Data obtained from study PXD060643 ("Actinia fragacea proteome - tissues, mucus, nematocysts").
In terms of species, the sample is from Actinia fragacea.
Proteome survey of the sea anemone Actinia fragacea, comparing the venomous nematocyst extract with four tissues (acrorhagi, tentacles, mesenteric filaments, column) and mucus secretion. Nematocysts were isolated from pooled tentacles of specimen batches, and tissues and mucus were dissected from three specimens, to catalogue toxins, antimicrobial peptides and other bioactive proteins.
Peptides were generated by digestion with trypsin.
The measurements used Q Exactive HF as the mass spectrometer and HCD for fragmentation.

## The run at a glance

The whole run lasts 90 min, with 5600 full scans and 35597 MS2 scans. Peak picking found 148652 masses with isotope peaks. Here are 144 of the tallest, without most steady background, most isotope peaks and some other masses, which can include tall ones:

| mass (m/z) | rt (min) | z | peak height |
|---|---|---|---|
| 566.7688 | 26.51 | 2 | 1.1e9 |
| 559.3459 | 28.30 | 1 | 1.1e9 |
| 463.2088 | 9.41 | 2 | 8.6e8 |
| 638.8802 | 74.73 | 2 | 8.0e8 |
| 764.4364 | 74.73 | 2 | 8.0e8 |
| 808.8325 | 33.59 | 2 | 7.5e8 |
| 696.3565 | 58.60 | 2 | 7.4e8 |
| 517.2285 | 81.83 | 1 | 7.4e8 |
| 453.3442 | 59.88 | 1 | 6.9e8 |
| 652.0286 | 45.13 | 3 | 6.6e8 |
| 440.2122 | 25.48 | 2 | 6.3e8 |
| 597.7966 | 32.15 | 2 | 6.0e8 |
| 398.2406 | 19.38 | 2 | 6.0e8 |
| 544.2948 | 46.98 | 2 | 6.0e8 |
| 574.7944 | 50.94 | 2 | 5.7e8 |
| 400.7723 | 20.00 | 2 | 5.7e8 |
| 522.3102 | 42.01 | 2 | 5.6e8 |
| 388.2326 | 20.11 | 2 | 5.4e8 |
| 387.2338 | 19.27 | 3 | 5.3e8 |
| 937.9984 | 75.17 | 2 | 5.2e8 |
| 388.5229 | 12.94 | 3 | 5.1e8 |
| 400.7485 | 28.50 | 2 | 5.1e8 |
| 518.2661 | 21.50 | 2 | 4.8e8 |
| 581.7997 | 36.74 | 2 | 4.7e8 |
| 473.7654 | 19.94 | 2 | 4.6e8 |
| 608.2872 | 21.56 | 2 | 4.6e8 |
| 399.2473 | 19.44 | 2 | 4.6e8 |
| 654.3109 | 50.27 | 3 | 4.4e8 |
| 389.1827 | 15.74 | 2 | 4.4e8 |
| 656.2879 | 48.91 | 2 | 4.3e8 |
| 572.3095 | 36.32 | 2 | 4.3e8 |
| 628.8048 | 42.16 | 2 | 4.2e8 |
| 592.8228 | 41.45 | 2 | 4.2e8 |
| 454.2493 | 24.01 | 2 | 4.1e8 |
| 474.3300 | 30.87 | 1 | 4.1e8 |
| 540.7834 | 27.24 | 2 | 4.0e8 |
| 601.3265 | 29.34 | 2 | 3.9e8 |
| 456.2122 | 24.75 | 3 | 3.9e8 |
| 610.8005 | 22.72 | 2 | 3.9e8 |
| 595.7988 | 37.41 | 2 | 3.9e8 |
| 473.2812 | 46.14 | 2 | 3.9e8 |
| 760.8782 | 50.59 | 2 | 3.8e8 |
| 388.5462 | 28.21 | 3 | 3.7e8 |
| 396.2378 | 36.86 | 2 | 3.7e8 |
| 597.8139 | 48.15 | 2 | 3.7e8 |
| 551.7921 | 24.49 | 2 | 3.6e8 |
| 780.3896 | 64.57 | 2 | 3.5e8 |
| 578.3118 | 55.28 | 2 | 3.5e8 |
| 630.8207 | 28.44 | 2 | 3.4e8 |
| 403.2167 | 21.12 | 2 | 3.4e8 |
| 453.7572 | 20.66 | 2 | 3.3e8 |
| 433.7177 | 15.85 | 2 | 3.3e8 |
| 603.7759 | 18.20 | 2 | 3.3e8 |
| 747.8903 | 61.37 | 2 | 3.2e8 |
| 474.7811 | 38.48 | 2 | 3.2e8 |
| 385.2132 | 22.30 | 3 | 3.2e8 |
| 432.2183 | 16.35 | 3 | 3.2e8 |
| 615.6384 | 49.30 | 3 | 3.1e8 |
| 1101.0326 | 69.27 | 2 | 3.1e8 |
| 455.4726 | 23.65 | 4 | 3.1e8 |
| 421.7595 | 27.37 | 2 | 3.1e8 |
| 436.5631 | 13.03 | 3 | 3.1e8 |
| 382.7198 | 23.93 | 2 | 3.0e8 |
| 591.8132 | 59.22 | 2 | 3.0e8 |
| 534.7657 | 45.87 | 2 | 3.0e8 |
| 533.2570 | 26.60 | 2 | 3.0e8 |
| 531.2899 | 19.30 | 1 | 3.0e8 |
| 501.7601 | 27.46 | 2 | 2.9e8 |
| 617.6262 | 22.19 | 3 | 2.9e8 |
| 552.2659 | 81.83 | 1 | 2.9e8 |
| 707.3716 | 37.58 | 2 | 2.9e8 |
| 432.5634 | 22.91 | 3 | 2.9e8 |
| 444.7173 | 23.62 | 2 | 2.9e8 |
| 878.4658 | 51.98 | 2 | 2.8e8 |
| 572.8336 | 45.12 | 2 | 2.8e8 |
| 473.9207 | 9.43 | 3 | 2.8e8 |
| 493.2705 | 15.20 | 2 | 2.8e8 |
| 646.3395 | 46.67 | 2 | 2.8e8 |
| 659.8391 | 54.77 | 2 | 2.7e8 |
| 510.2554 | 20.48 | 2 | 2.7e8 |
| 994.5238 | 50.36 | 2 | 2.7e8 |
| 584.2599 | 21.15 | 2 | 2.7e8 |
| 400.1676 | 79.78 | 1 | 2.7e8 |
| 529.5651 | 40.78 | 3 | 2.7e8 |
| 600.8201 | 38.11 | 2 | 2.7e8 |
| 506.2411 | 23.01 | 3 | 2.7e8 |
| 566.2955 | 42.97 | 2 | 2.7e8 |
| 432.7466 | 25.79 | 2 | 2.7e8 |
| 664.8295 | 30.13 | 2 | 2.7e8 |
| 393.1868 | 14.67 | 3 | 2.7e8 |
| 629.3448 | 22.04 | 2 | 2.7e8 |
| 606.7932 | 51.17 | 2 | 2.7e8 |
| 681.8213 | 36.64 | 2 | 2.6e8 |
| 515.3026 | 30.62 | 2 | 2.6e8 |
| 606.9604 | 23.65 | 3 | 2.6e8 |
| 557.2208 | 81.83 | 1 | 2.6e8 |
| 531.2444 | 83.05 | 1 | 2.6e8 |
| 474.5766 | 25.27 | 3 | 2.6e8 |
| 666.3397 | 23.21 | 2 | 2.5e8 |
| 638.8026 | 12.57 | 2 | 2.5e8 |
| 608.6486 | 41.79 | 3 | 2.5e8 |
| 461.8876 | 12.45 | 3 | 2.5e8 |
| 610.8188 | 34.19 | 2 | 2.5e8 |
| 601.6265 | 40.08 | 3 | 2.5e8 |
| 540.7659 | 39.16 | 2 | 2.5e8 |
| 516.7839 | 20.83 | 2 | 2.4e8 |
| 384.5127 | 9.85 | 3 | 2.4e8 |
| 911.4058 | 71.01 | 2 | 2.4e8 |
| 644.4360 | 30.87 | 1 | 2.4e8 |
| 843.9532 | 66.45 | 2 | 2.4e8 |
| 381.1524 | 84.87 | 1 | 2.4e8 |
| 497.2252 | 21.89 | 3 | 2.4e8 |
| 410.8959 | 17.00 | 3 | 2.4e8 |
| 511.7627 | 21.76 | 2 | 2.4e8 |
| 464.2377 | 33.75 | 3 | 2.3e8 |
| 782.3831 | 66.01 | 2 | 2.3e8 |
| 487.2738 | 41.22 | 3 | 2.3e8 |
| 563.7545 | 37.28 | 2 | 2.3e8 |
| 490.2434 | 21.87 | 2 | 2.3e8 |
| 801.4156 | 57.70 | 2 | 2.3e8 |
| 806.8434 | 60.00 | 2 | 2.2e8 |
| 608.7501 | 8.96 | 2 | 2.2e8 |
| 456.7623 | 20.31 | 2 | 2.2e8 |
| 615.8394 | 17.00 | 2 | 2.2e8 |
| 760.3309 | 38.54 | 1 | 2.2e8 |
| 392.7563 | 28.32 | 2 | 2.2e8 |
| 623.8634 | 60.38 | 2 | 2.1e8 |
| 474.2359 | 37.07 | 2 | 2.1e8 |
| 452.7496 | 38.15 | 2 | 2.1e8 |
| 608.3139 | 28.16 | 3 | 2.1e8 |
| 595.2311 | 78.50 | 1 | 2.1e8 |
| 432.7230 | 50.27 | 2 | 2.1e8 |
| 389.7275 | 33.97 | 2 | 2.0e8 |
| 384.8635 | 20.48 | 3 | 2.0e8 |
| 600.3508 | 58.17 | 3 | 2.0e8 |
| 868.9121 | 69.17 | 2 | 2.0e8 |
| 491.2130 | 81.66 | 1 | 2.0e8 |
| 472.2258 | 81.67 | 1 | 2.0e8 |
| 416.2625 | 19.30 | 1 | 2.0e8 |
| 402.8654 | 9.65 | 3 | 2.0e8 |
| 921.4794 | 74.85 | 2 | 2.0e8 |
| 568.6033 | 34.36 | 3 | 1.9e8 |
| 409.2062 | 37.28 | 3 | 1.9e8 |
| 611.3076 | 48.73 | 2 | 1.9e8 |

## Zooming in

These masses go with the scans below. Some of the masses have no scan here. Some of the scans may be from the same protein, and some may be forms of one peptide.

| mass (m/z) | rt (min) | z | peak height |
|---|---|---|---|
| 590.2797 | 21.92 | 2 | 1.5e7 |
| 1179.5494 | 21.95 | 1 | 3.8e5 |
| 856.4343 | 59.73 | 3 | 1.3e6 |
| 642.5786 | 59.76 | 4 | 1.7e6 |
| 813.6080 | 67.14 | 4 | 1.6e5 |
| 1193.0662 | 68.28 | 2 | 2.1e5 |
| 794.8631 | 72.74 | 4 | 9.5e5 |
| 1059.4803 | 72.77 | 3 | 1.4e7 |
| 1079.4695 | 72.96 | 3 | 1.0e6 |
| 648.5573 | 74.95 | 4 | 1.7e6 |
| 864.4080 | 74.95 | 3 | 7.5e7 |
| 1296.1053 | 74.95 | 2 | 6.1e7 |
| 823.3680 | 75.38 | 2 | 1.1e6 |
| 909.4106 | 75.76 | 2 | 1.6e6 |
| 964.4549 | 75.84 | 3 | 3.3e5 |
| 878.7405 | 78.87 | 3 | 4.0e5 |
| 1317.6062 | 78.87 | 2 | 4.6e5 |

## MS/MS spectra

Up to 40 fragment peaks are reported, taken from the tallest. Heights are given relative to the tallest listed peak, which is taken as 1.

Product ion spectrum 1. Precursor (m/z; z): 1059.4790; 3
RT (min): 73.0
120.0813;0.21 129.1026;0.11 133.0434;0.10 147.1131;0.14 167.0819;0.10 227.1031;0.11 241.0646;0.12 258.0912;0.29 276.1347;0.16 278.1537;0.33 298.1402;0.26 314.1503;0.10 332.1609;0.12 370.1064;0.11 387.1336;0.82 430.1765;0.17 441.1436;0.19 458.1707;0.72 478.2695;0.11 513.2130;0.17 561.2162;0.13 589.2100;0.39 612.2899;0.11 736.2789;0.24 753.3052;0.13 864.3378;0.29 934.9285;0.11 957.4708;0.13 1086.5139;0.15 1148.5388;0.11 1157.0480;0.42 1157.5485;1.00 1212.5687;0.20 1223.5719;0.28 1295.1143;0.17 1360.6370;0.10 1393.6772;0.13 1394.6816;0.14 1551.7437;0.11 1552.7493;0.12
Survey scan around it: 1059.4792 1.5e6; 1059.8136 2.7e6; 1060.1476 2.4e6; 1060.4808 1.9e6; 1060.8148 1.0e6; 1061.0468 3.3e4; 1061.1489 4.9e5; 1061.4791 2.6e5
Ions assigned: imm. F = 120.0813 | y1-18 = 129.1026 | a1 = 133.0434 | y1 = 147.1131 | PE internal = 227.1031 | b2 = 258.0912 | FQ internal = 276.1347 | y2 = 278.1537 | PEA internal = 298.1402 | PSF-18 internal = 314.1503 | PSF internal = 332.1609 | b3 = 387.1336 | a4 = 430.1765 | b4 = 458.1707 | y4 = 478.2695 | a5 = 561.2162 | b5 = 589.2100 | y10(2+) = 612.2899 | b6 = 736.2789 | b7 = 864.3378 | y17(2+) = 934.9285 | y8 = 957.4708 | y9 = 1086.5139 | y21-17(2+) = 1148.5388 | y21(2+) = 1157.0480 | y21(2+)+i = 1157.5485 | y22-17(2+) = 1212.5687 | y10 = 1223.5719 | y12 = 1393.6772 | y12+i = 1394.6816 | y14 = 1551.7437 | y14+i = 1552.7493
Best hit: C(cam)PEAMFQPSFLGMESAGIHETTYNSIMK
Estimated probability: 0.99
Other possibilities: none
Source protein: a variant or close relative of Actin, cytoplasmic-like (LOC116301916, A0A6P8IJM9, Actinia tenebrosa)

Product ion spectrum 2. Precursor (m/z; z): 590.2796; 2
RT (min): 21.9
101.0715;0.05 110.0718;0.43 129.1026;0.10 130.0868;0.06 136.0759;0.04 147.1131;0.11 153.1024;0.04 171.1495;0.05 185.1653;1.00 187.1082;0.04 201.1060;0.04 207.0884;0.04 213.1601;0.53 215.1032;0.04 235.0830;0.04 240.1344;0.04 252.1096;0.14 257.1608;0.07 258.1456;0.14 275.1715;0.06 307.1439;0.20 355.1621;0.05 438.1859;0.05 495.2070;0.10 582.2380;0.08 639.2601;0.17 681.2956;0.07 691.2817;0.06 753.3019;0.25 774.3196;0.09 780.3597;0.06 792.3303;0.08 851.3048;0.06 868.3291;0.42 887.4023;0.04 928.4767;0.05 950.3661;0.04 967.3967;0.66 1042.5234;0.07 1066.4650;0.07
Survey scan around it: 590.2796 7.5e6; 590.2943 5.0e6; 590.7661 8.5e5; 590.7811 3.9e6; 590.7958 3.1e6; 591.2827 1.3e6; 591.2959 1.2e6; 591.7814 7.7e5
Ions assigned: y1-18 = 129.1026 | y1-17 = 130.0868 | y1 = 147.1131 | a2 = 185.1653 | VD-28 internal = 187.1082 | b2 = 213.1601 | VD internal = 215.1032 | y2 = 307.1439 | y3 = 438.1859 | y4 = 495.2070 | y5 = 582.2380 | y6 = 639.2601 | y7 = 753.3019 | y8-17 = 851.3048 | y8 = 868.3291 | y9-17 = 950.3661 | y9 = 967.3967 | y10 = 1066.4650
Best hit: LVVDNGSGMC(cam)K
Estimated probability: 0.99
Other possibilities: none
Source protein: Actin, cytoplasmic-like (LOC116301916, A0A6P8IJM9, Actinia tenebrosa)

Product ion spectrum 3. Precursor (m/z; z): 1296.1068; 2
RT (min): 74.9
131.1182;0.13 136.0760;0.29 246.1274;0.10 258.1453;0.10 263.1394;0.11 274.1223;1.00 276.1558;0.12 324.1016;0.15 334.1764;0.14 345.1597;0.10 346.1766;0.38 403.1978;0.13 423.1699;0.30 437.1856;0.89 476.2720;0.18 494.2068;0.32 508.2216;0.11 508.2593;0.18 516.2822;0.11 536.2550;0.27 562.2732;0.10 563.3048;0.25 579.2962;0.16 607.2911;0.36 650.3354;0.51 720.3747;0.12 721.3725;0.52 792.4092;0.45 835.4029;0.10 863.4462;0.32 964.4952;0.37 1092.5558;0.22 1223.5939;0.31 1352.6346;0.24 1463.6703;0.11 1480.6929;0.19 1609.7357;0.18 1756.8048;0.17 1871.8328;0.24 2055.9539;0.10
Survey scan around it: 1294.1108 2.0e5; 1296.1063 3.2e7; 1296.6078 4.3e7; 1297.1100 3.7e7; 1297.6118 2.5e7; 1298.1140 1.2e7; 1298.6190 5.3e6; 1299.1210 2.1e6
Ions assigned: imm. Y = 136.0760 | a2 = 246.1274 | y2-18 = 258.1453 | YV internal = 263.1394 | b2 = 274.1223 | y2 = 276.1558 | C(cam)Y internal = 324.1016 | YVA internal = 334.1764 | C(cam)YV internal = 423.1699 | b3 = 437.1856 | y4 = 476.2720 | C(cam)YVA internal = 494.2068 | a4 = 508.2593 | b4 = 536.2550 | y5 = 563.3048 | a5 = 579.2962 | b5 = 607.2911 | y6 = 650.3354 | b6 = 720.3747 | y7 = 721.3725 | y8 = 792.4092 | b7 = 835.4029 | y9 = 863.4462 | y10 = 964.4952 | y11 = 1092.5558 | y12 = 1223.5939 | y13 = 1352.6346 | y14-17 = 1463.6703 | y14 = 1480.6929 | y15 = 1609.7357 | y16 = 1756.8048 | y17 = 1871.8328 | y19 = 2055.9539
Best hit: LC(cam)YVALDFEQEMQTAAASSSLEK
Estimated probability: 0.99
Other possibilities: none
Source protein: Actin, cytoplasmic-like (LOC116301916, A0A6P8IJM9, Actinia tenebrosa)

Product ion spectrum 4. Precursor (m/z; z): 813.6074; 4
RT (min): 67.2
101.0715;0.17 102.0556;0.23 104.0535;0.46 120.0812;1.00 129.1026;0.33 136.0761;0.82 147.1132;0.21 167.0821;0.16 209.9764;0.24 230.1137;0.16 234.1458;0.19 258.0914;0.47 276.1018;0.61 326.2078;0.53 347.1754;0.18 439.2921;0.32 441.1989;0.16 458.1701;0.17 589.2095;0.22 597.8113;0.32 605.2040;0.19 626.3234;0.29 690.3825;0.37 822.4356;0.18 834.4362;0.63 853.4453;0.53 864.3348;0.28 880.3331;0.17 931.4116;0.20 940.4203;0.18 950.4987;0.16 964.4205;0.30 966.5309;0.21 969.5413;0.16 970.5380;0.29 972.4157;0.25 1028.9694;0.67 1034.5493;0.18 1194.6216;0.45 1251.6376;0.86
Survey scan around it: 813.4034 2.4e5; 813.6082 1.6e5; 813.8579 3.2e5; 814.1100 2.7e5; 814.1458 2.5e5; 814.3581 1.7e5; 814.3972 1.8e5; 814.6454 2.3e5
Ions assigned: imm. Q = 101.0715 | imm. E = 102.0556 | imm. M = 104.0535 | imm. F = 120.0812 | y1-18 = 129.1026 | imm. Y = 136.0761 | y1 = 147.1132 | b2 = 258.0914 | b4 = 458.1701 | b5 = 589.2095 | b7 = 864.3348 | y7 = 931.4116 | y17-64(2+) = 940.4203 | y17(2+) = 972.4157 | y18(2+) = 1028.9694
Best hit: C(cam)PEAMFQPSFLGMESAGIHETC(cam)YNSIM(ox)K
Estimated probability: 0.70
Other possibilities: C(cam)PEAMFQPSFLGM(ox)ESAGIHETC(cam)YNSIMK (0.15)
The doubt is over which residue is modified.
Source protein: Actin, cytoplasmic-like (LOC116301916, A0A6P8IJM9, Actinia tenebrosa)

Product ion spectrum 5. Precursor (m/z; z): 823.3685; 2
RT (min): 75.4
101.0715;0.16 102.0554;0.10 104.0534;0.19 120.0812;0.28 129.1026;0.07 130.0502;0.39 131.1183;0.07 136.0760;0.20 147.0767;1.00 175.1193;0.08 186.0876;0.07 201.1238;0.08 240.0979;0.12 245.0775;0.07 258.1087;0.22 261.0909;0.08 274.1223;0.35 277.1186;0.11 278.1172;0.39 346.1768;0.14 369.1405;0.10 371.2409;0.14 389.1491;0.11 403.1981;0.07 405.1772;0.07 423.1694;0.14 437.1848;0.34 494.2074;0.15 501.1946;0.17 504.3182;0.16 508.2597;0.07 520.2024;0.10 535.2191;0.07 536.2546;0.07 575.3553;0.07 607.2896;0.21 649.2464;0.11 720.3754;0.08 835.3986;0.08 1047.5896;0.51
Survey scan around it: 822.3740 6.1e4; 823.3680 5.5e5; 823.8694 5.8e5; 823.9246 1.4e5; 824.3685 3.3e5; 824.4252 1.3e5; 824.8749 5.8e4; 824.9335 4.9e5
Against scan 3, the neutral mass is about 945.48 Da lighter. The peaks in common include that scan's b2, b3, b4, b5, b6 and b7. Moved by the same mass: scan 3's y11 to 147.0767 (y1 here), y12 to 278.1172 (y2 here), y14 to 535.2191 (y4 here).
Ions assigned: imm. Q = 101.0715 | imm. E = 102.0554 | imm. M = 104.0534 | imm. F = 120.0812 | y1-17 = 130.0502 | imm. Y = 136.0760 | y1 = 147.0767 | EQ-18 internal = 240.0979 | EQ internal = 258.1087 | y2-17 = 261.0909 | b2 = 274.1223 | FE internal = 277.1186 | y2 = 278.1172 | y3-18 = 389.1491 | FEQ internal = 405.1772 | C(cam)YV internal = 423.1694 | b3 = 437.1848 | C(cam)YVA internal = 494.2074 | a4 = 508.2597 | DFEQ internal = 520.2024 | y4 = 535.2191 | b4 = 536.2546 | b5 = 607.2896 | b6 = 720.3754 | b7 = 835.3986
Best hit: LC(cam)YVALDFEQEMQ
Estimated probability: 0.99
Other possibilities: none
Source protein: Actin, cytoplasmic-like (LOC116301916, A0A6P8IJM9, Actinia tenebrosa)

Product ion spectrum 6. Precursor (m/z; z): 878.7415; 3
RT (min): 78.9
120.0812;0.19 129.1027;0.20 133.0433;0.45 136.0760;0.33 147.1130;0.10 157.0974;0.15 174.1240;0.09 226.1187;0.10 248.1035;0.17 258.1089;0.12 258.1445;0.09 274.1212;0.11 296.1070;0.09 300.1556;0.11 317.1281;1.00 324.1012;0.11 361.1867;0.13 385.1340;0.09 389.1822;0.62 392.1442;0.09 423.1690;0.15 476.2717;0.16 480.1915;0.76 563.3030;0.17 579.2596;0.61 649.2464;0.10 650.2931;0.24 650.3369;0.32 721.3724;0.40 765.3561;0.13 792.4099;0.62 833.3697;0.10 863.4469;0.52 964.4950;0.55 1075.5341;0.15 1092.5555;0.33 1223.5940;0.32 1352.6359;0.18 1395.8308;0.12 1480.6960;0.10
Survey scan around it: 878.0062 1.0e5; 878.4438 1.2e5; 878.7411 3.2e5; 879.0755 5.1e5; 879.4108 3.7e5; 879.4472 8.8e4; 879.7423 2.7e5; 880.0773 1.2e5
Against scan 3, this peptide measures about 43.00 Da heavier. The peaks in common include that scan's y7, y8, y9, y10, y11, y12, y13 and y14. Moved by the same mass: scan 3's b2 to 317.1281, b3 to 480.1915, b4 to 579.2596, b5 to 650.2931.
Ions assigned: imm. F = 120.0812 | a1 = 129.1027 | imm. C(cam) = 133.0433 | imm. Y = 136.0760 | y1 = 147.1130 | b1 = 157.0974 | EQ internal = 258.1089 | y2-18 = 258.1445 | C(cam)Y-28 internal = 296.1070 | ALD internal = 300.1556 | b2 = 317.1281 | C(cam)Y internal = 324.1012 | y7(2+) = 361.1867 | DFE internal = 392.1442 | C(cam)YV internal = 423.1690 | y4 = 476.2717 | b3 = 480.1915 | y5 = 563.3030 | b4 = 579.2596 | b5 = 650.2931 | y6 = 650.3369 | y7 = 721.3724 | y8 = 792.4099 | y9 = 863.4469 | y10 = 964.4950 | y11-17 = 1075.5341 | y11 = 1092.5555 | y12 = 1223.5940 | y13 = 1352.6359 | y14 = 1480.6960
Best hit: (carb)-LC(cam)YVALDFEQEMQTAAASSSLEK
Estimated probability: 0.90
Other possibilities: none
Source protein: Actin, cytoplasmic-like (LOC116301916, A0A6P8IJM9, Actinia tenebrosa)

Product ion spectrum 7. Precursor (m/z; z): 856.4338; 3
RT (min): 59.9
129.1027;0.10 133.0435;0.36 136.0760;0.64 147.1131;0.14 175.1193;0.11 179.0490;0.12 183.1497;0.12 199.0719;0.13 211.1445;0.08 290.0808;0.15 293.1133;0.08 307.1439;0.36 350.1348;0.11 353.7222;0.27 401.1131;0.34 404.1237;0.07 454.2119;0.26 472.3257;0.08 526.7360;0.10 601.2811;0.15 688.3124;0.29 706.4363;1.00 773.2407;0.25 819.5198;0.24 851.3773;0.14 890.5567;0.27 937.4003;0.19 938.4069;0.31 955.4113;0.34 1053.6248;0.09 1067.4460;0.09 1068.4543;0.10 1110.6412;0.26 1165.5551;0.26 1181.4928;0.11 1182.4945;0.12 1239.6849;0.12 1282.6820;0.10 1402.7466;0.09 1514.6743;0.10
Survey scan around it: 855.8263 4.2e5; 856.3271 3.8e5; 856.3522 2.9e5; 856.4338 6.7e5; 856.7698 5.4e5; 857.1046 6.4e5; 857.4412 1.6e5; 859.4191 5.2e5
Ions assigned: imm. Y = 136.0760 | y1 = 175.1193 | PI-28 internal = 183.1497 | PI internal = 211.1445 | YE internal = 293.1133 | YEG internal = 350.1348 | y6(2+) = 353.7222 | y4 = 472.3257 | b11(2+) = 526.7360 | y6 = 706.4363 | y7 = 819.5198 | y8 = 890.5567 | b10-18 = 937.4003 | b10 = 955.4113 | y9 = 1053.6248 | y10 = 1110.6412 | b12 = 1165.5551 | y11 = 1239.6849 | y12 = 1402.7466 | b15 = 1514.6743
Best hit: DSGDGVSHTVPIYEGYALPHAILR
Estimated probability: 0.90
Other possibilities: none
Source protein: Actin, cytoplasmic-like (LOC116301916, A0A6P8IJM9, Actinia tenebrosa)

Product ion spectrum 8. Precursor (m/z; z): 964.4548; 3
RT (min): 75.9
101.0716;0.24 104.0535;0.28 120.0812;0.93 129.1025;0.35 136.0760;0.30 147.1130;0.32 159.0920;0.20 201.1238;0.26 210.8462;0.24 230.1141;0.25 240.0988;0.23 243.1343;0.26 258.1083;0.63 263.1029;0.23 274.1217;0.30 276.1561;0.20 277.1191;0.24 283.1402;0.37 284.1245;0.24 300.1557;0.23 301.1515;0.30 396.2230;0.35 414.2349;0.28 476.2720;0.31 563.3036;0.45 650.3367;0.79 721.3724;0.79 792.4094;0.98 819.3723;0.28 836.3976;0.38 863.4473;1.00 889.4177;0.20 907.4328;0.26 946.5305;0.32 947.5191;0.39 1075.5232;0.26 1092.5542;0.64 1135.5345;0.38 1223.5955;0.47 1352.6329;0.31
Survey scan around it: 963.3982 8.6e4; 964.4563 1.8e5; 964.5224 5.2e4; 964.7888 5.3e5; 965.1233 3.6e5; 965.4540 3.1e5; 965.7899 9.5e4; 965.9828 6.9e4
Relative to scan 6, the neutral mass is about 257.14 Da heavier. Shared peaks include that scan's y5, y6, y7, y8, y9, y11, y12 and y13. Shifted by that mass: scan 6's b1 to 414.2349 (b3 here), b4 to 836.3976 (b6 here), b5 to 907.4328 (b7 here).
Ions assigned: imm. Q = 101.0716 | imm. M = 104.0535 | imm. F = 120.0812 | y1-18 = 129.1025 | imm. Y = 136.0760 | y1 = 147.1130 | SL internal = 201.1238 | QT internal = 230.1141 | EQ-18 internal = 240.0988 | LE internal = 243.1343 | EQ internal = 258.1083 | DF internal = 263.1029 | LC(cam) internal = 274.1217 | y2 = 276.1561 | FE internal = 277.1191 | b2-18 = 283.1402 | b2-17 = 284.1245 | ALD internal = 300.1557 | b2 = 301.1515 | b3-18 = 396.2230 | b3 = 414.2349 | y4 = 476.2720 | y5 = 563.3036 | y6 = 650.3367 | y7 = 721.3724 | y8 = 792.4094 | b6-17 = 819.3723 | b6 = 836.3976 | y9 = 863.4473 | b7-18 = 889.4177 | b7 = 907.4328 | y11-17 = 1075.5232 | y11 = 1092.5542 | y12 = 1223.5955 | y13 = 1352.6329
Best hit: (carb)-EKLC(cam)YVALDFEQEMQTAAASSSLEK
Estimated probability: 0.85
Other possibilities: none
Source protein: Actin, cytoplasmic-like (LOC116301916, A0A6P8IJM9, Actinia tenebrosa)

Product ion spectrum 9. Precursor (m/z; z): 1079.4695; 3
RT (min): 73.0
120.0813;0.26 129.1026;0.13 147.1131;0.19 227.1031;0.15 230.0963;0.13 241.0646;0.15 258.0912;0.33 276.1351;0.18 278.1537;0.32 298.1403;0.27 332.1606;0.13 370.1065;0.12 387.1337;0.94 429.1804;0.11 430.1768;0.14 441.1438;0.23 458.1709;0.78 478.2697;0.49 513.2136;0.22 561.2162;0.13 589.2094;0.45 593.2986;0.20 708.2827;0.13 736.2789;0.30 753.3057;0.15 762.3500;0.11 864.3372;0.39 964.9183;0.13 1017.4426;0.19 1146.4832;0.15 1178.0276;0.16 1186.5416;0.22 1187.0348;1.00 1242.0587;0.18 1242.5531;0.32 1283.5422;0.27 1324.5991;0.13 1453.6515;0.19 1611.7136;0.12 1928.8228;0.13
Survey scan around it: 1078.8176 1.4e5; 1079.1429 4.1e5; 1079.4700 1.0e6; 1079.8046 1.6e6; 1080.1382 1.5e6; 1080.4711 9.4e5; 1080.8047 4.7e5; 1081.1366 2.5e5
Ions assigned: imm. F = 120.0813 | y1-18 = 129.1026 | y1 = 147.1131 | PE internal = 227.1031 | a2 = 230.0963 | b2 = 258.0912 | FQ internal = 276.1351 | y2 = 278.1537 | PEA internal = 298.1403 | PSF internal = 332.1606 | b3 = 387.1337 | PEAM internal = 429.1804 | a4 = 430.1768 | b4 = 458.1709 | y4 = 478.2697 | a5 = 561.2162 | b5 = 589.2094 | y5 = 593.2986 | a6 = 708.2827 | b6 = 736.2789 | b7 = 864.3372 | y17(2+) = 964.9183 | y8 = 1017.4426 | y9 = 1146.4832 | y21-18(2+) = 1178.0276 | y21(2+) = 1187.0348 | y22-18(2+) = 1242.0587 | y22-17(2+) = 1242.5531 | y10 = 1283.5422 | y23(2+) = 1324.5991 | y12 = 1453.6515 | y14 = 1611.7136 | y17 = 1928.8228
Best hit: C(cam)PEAMFQPSFLGMESAGIHETC(cam)YN(deam)SIMK
Estimated probability: 0.99
Other possibilities: none
Source protein: Actin, cytoplasmic-like (LOC116301916, A0A6P8IJM9, Actinia tenebrosa)

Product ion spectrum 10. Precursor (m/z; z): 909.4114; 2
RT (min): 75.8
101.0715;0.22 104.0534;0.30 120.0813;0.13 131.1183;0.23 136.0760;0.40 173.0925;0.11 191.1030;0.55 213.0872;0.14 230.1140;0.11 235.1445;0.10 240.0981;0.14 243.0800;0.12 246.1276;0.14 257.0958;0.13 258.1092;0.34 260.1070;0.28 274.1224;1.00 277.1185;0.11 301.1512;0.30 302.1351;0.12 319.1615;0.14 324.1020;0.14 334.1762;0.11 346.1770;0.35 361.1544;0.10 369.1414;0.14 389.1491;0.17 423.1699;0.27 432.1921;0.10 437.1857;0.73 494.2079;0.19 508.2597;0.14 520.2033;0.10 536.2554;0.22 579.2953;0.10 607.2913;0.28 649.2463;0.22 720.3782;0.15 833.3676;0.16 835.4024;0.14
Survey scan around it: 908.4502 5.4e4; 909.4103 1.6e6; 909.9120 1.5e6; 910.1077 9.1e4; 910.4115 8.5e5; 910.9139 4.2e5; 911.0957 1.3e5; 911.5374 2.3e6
Relative to scan 5, the neutral mass is about 172.09 Da heavier. Recurring here: that scan's b2, b3, b4, b5, b6 and b7. Moved by the same mass: that scan's y1 to 319.1615 (y3 here).
Ions assigned: imm. Q = 101.0715 | imm. M = 104.0534 | imm. F = 120.0813 | imm. Y = 136.0760 | y2-18 = 173.0925 | y2 = 191.1030 | QT internal = 230.1140 | EQ-18 internal = 240.0981 | a2 = 246.1276 | EQ internal = 258.1092 | MQ internal = 260.1070 | b2 = 274.1224 | FE internal = 277.1185 | y3-18 = 301.1512 | y3-17 = 302.1351 | y3 = 319.1615 | C(cam)Y internal = 324.1020 | YVA internal = 334.1762 | MQT internal = 361.1544 | QEM internal = 389.1491 | C(cam)YV internal = 423.1699 | y4-18 = 432.1921 | b3 = 437.1857 | C(cam)YVA internal = 494.2079 | a4 = 508.2597 | DFEQ internal = 520.2033 | b4 = 536.2554 | a5 = 579.2953 | b5 = 607.2913 | b6 = 720.3782 | b7 = 835.4024
Best hit: LC(cam)YVALDFEQEMQTA
Estimated probability: 0.99
Other possibilities: none
Source protein: Actin, cytoplasmic-like (LOC116301916, A0A6P8IJM9, Actinia tenebrosa)

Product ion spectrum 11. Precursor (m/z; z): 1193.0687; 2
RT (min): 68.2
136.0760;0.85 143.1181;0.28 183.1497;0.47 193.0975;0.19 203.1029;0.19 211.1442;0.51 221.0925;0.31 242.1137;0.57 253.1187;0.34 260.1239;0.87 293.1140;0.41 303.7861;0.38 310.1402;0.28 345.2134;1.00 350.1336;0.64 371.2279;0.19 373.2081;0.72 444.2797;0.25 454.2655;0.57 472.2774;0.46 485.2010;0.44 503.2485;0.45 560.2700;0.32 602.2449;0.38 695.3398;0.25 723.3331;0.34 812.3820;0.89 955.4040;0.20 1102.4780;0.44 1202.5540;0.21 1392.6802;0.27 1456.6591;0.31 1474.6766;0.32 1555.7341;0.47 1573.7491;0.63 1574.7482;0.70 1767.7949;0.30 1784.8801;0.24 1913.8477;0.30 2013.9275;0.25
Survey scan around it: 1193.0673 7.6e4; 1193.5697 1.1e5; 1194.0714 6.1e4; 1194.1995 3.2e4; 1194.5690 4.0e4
Ions assigned: imm. Y = 136.0760 | PI-28 internal = 183.1497 | GY-28 internal = 193.0975 | b2 = 203.1029 | PI internal = 211.1442 | GY internal = 221.0925 | b3-18 = 242.1137 | y2 = 253.1187 | b3 = 260.1239 | YE internal = 293.1140 | y3 = 310.1402 | a4 = 345.2134 | FDS internal = 350.1336 | TGIV internal = 371.2279 | b4 = 373.2081 | a5 = 444.2797 | b5-18 = 454.2655 | b5 = 472.2774 | PIYE internal = 503.2485 | PIYEG internal = 560.2700 | y5 = 602.2449 | PIYEGY internal = 723.3331 | y7 = 812.3820 | y13 = 1392.6802 | b15-18 = 1456.6591 | b15 = 1474.6766 | b16-18 = 1555.7341 | b16 = 1573.7491 | b16+i = 1574.7482 | y18 = 1913.8477
Best hit: TTGIVFDSGDGVSHTVPIYEGYA
Estimated probability: 0.90
Other possibilities: none
Source protein: Actin, cytoplasmic-like (LOC116301916, A0A6P8IJM9, Actinia tenebrosa)

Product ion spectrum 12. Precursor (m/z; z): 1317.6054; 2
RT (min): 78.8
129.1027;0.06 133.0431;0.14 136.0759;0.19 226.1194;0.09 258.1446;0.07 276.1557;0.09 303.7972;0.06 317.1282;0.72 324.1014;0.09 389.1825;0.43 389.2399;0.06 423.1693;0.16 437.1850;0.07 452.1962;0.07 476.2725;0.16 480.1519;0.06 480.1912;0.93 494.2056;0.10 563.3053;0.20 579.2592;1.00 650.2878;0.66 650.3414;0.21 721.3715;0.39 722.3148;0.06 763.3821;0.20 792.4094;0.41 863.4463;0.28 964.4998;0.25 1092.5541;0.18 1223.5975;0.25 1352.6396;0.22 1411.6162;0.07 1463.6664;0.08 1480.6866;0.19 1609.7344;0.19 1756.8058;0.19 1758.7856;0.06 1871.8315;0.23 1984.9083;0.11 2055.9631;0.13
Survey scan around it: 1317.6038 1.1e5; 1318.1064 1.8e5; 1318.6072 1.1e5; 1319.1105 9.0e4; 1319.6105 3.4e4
Same neutral mass as scan 6, at another charge and at about the same time. The peaks in common include scan 6's y7, y8, y9, y10, y11, y12, y13 and y14.
Ions assigned: a1 = 129.1027 | imm. C(cam) = 133.0431 | imm. Y = 136.0759 | y2-18 = 258.1446 | y2 = 276.1557 | b2 = 317.1282 | C(cam)Y internal = 324.1014 | y3 = 389.2399 | C(cam)YV internal = 423.1693 | a3 = 452.1962 | y4 = 476.2725 | b3 = 480.1912 | C(cam)YVA internal = 494.2056 | y5 = 563.3053 | b4 = 579.2592 | y6 = 650.3414 | y7 = 721.3715 | b6 = 763.3821 | y8 = 792.4094 | y9 = 863.4463 | y10 = 964.4998 | y11 = 1092.5541 | y12 = 1223.5975 | y13 = 1352.6396 | b11 = 1411.6162 | y14-17 = 1463.6664 | y14 = 1480.6866 | y15 = 1609.7344 | y16 = 1756.8058 | y17 = 1871.8315 | y19 = 2055.9631
Best hit: (carb)-LC(cam)YVALDFEQEMQTAAASSSLEK
Estimated probability: 0.90
Other possibilities: none
Source protein: Actin, cytoplasmic-like (LOC116301916, A0A6P8IJM9, Actinia tenebrosa)

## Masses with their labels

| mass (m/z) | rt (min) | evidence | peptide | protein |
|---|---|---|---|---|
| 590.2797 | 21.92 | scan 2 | LVVDNGSGMC(cam)K | Actin, cytoplasmic-like (A0A6P8IJM9) |
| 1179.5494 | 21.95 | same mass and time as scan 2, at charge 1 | LVVDNGSGMC(cam)K | Actin, cytoplasmic-like (A0A6P8IJM9) |
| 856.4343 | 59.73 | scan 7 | DSGDGVSHTVPIYEGYALPHAILR | Actin, cytoplasmic-like (A0A6P8IJM9) |
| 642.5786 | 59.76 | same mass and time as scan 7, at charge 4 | DSGDGVSHTVPIYEGYALPHAILR | Actin, cytoplasmic-like (A0A6P8IJM9) |
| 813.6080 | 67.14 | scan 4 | C(cam)PEAMFQPSFLGMESAGIHETC(cam)YNSIM(ox)K (site uncertain) | Actin, cytoplasmic-like (A0A6P8IJM9) |
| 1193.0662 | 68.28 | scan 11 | TTGIVFDSGDGVSHTVPIYEGYA | Actin, cytoplasmic-like (A0A6P8IJM9) |
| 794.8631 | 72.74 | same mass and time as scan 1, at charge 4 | C(cam)PEAMFQPSFLGMESAGIHETTYNSIMK | a variant or close relative of Actin, cytoplasmic-like (A0A6P8IJM9) |
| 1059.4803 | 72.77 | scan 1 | C(cam)PEAMFQPSFLGMESAGIHETTYNSIMK | a variant or close relative of Actin, cytoplasmic-like (A0A6P8IJM9) |
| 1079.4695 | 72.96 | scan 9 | C(cam)PEAMFQPSFLGMESAGIHETC(cam)YN(deam)SIMK | Actin, cytoplasmic-like (A0A6P8IJM9) |
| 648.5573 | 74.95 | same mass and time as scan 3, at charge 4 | LC(cam)YVALDFEQEMQTAAASSSLEK | Actin, cytoplasmic-like (A0A6P8IJM9) |
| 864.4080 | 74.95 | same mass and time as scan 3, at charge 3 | LC(cam)YVALDFEQEMQTAAASSSLEK | Actin, cytoplasmic-like (A0A6P8IJM9) |
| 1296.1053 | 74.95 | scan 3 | LC(cam)YVALDFEQEMQTAAASSSLEK | Actin, cytoplasmic-like (A0A6P8IJM9) |
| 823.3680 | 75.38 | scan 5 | LC(cam)YVALDFEQEMQ | Actin, cytoplasmic-like (A0A6P8IJM9) |
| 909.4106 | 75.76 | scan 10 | LC(cam)YVALDFEQEMQTA | Actin, cytoplasmic-like (A0A6P8IJM9) |
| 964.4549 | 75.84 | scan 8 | (carb)-EKLC(cam)YVALDFEQEMQTAAASSSLEK | Actin, cytoplasmic-like (A0A6P8IJM9) |
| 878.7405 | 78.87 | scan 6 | (carb)-LC(cam)YVALDFEQEMQTAAASSSLEK | Actin, cytoplasmic-like (A0A6P8IJM9) |
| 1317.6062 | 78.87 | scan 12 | (carb)-LC(cam)YVALDFEQEMQTAAASSSLEK | Actin, cytoplasmic-like (A0A6P8IJM9) |

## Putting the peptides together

- Scans 1, 2, 3, 4, 5, 6, 7, 8, 9, 10, 11 and 12: 9 peptides of Actin, cytoplasmic-like (LOC116301916, A0A6P8IJM9, Actinia tenebrosa) or of its close relatives.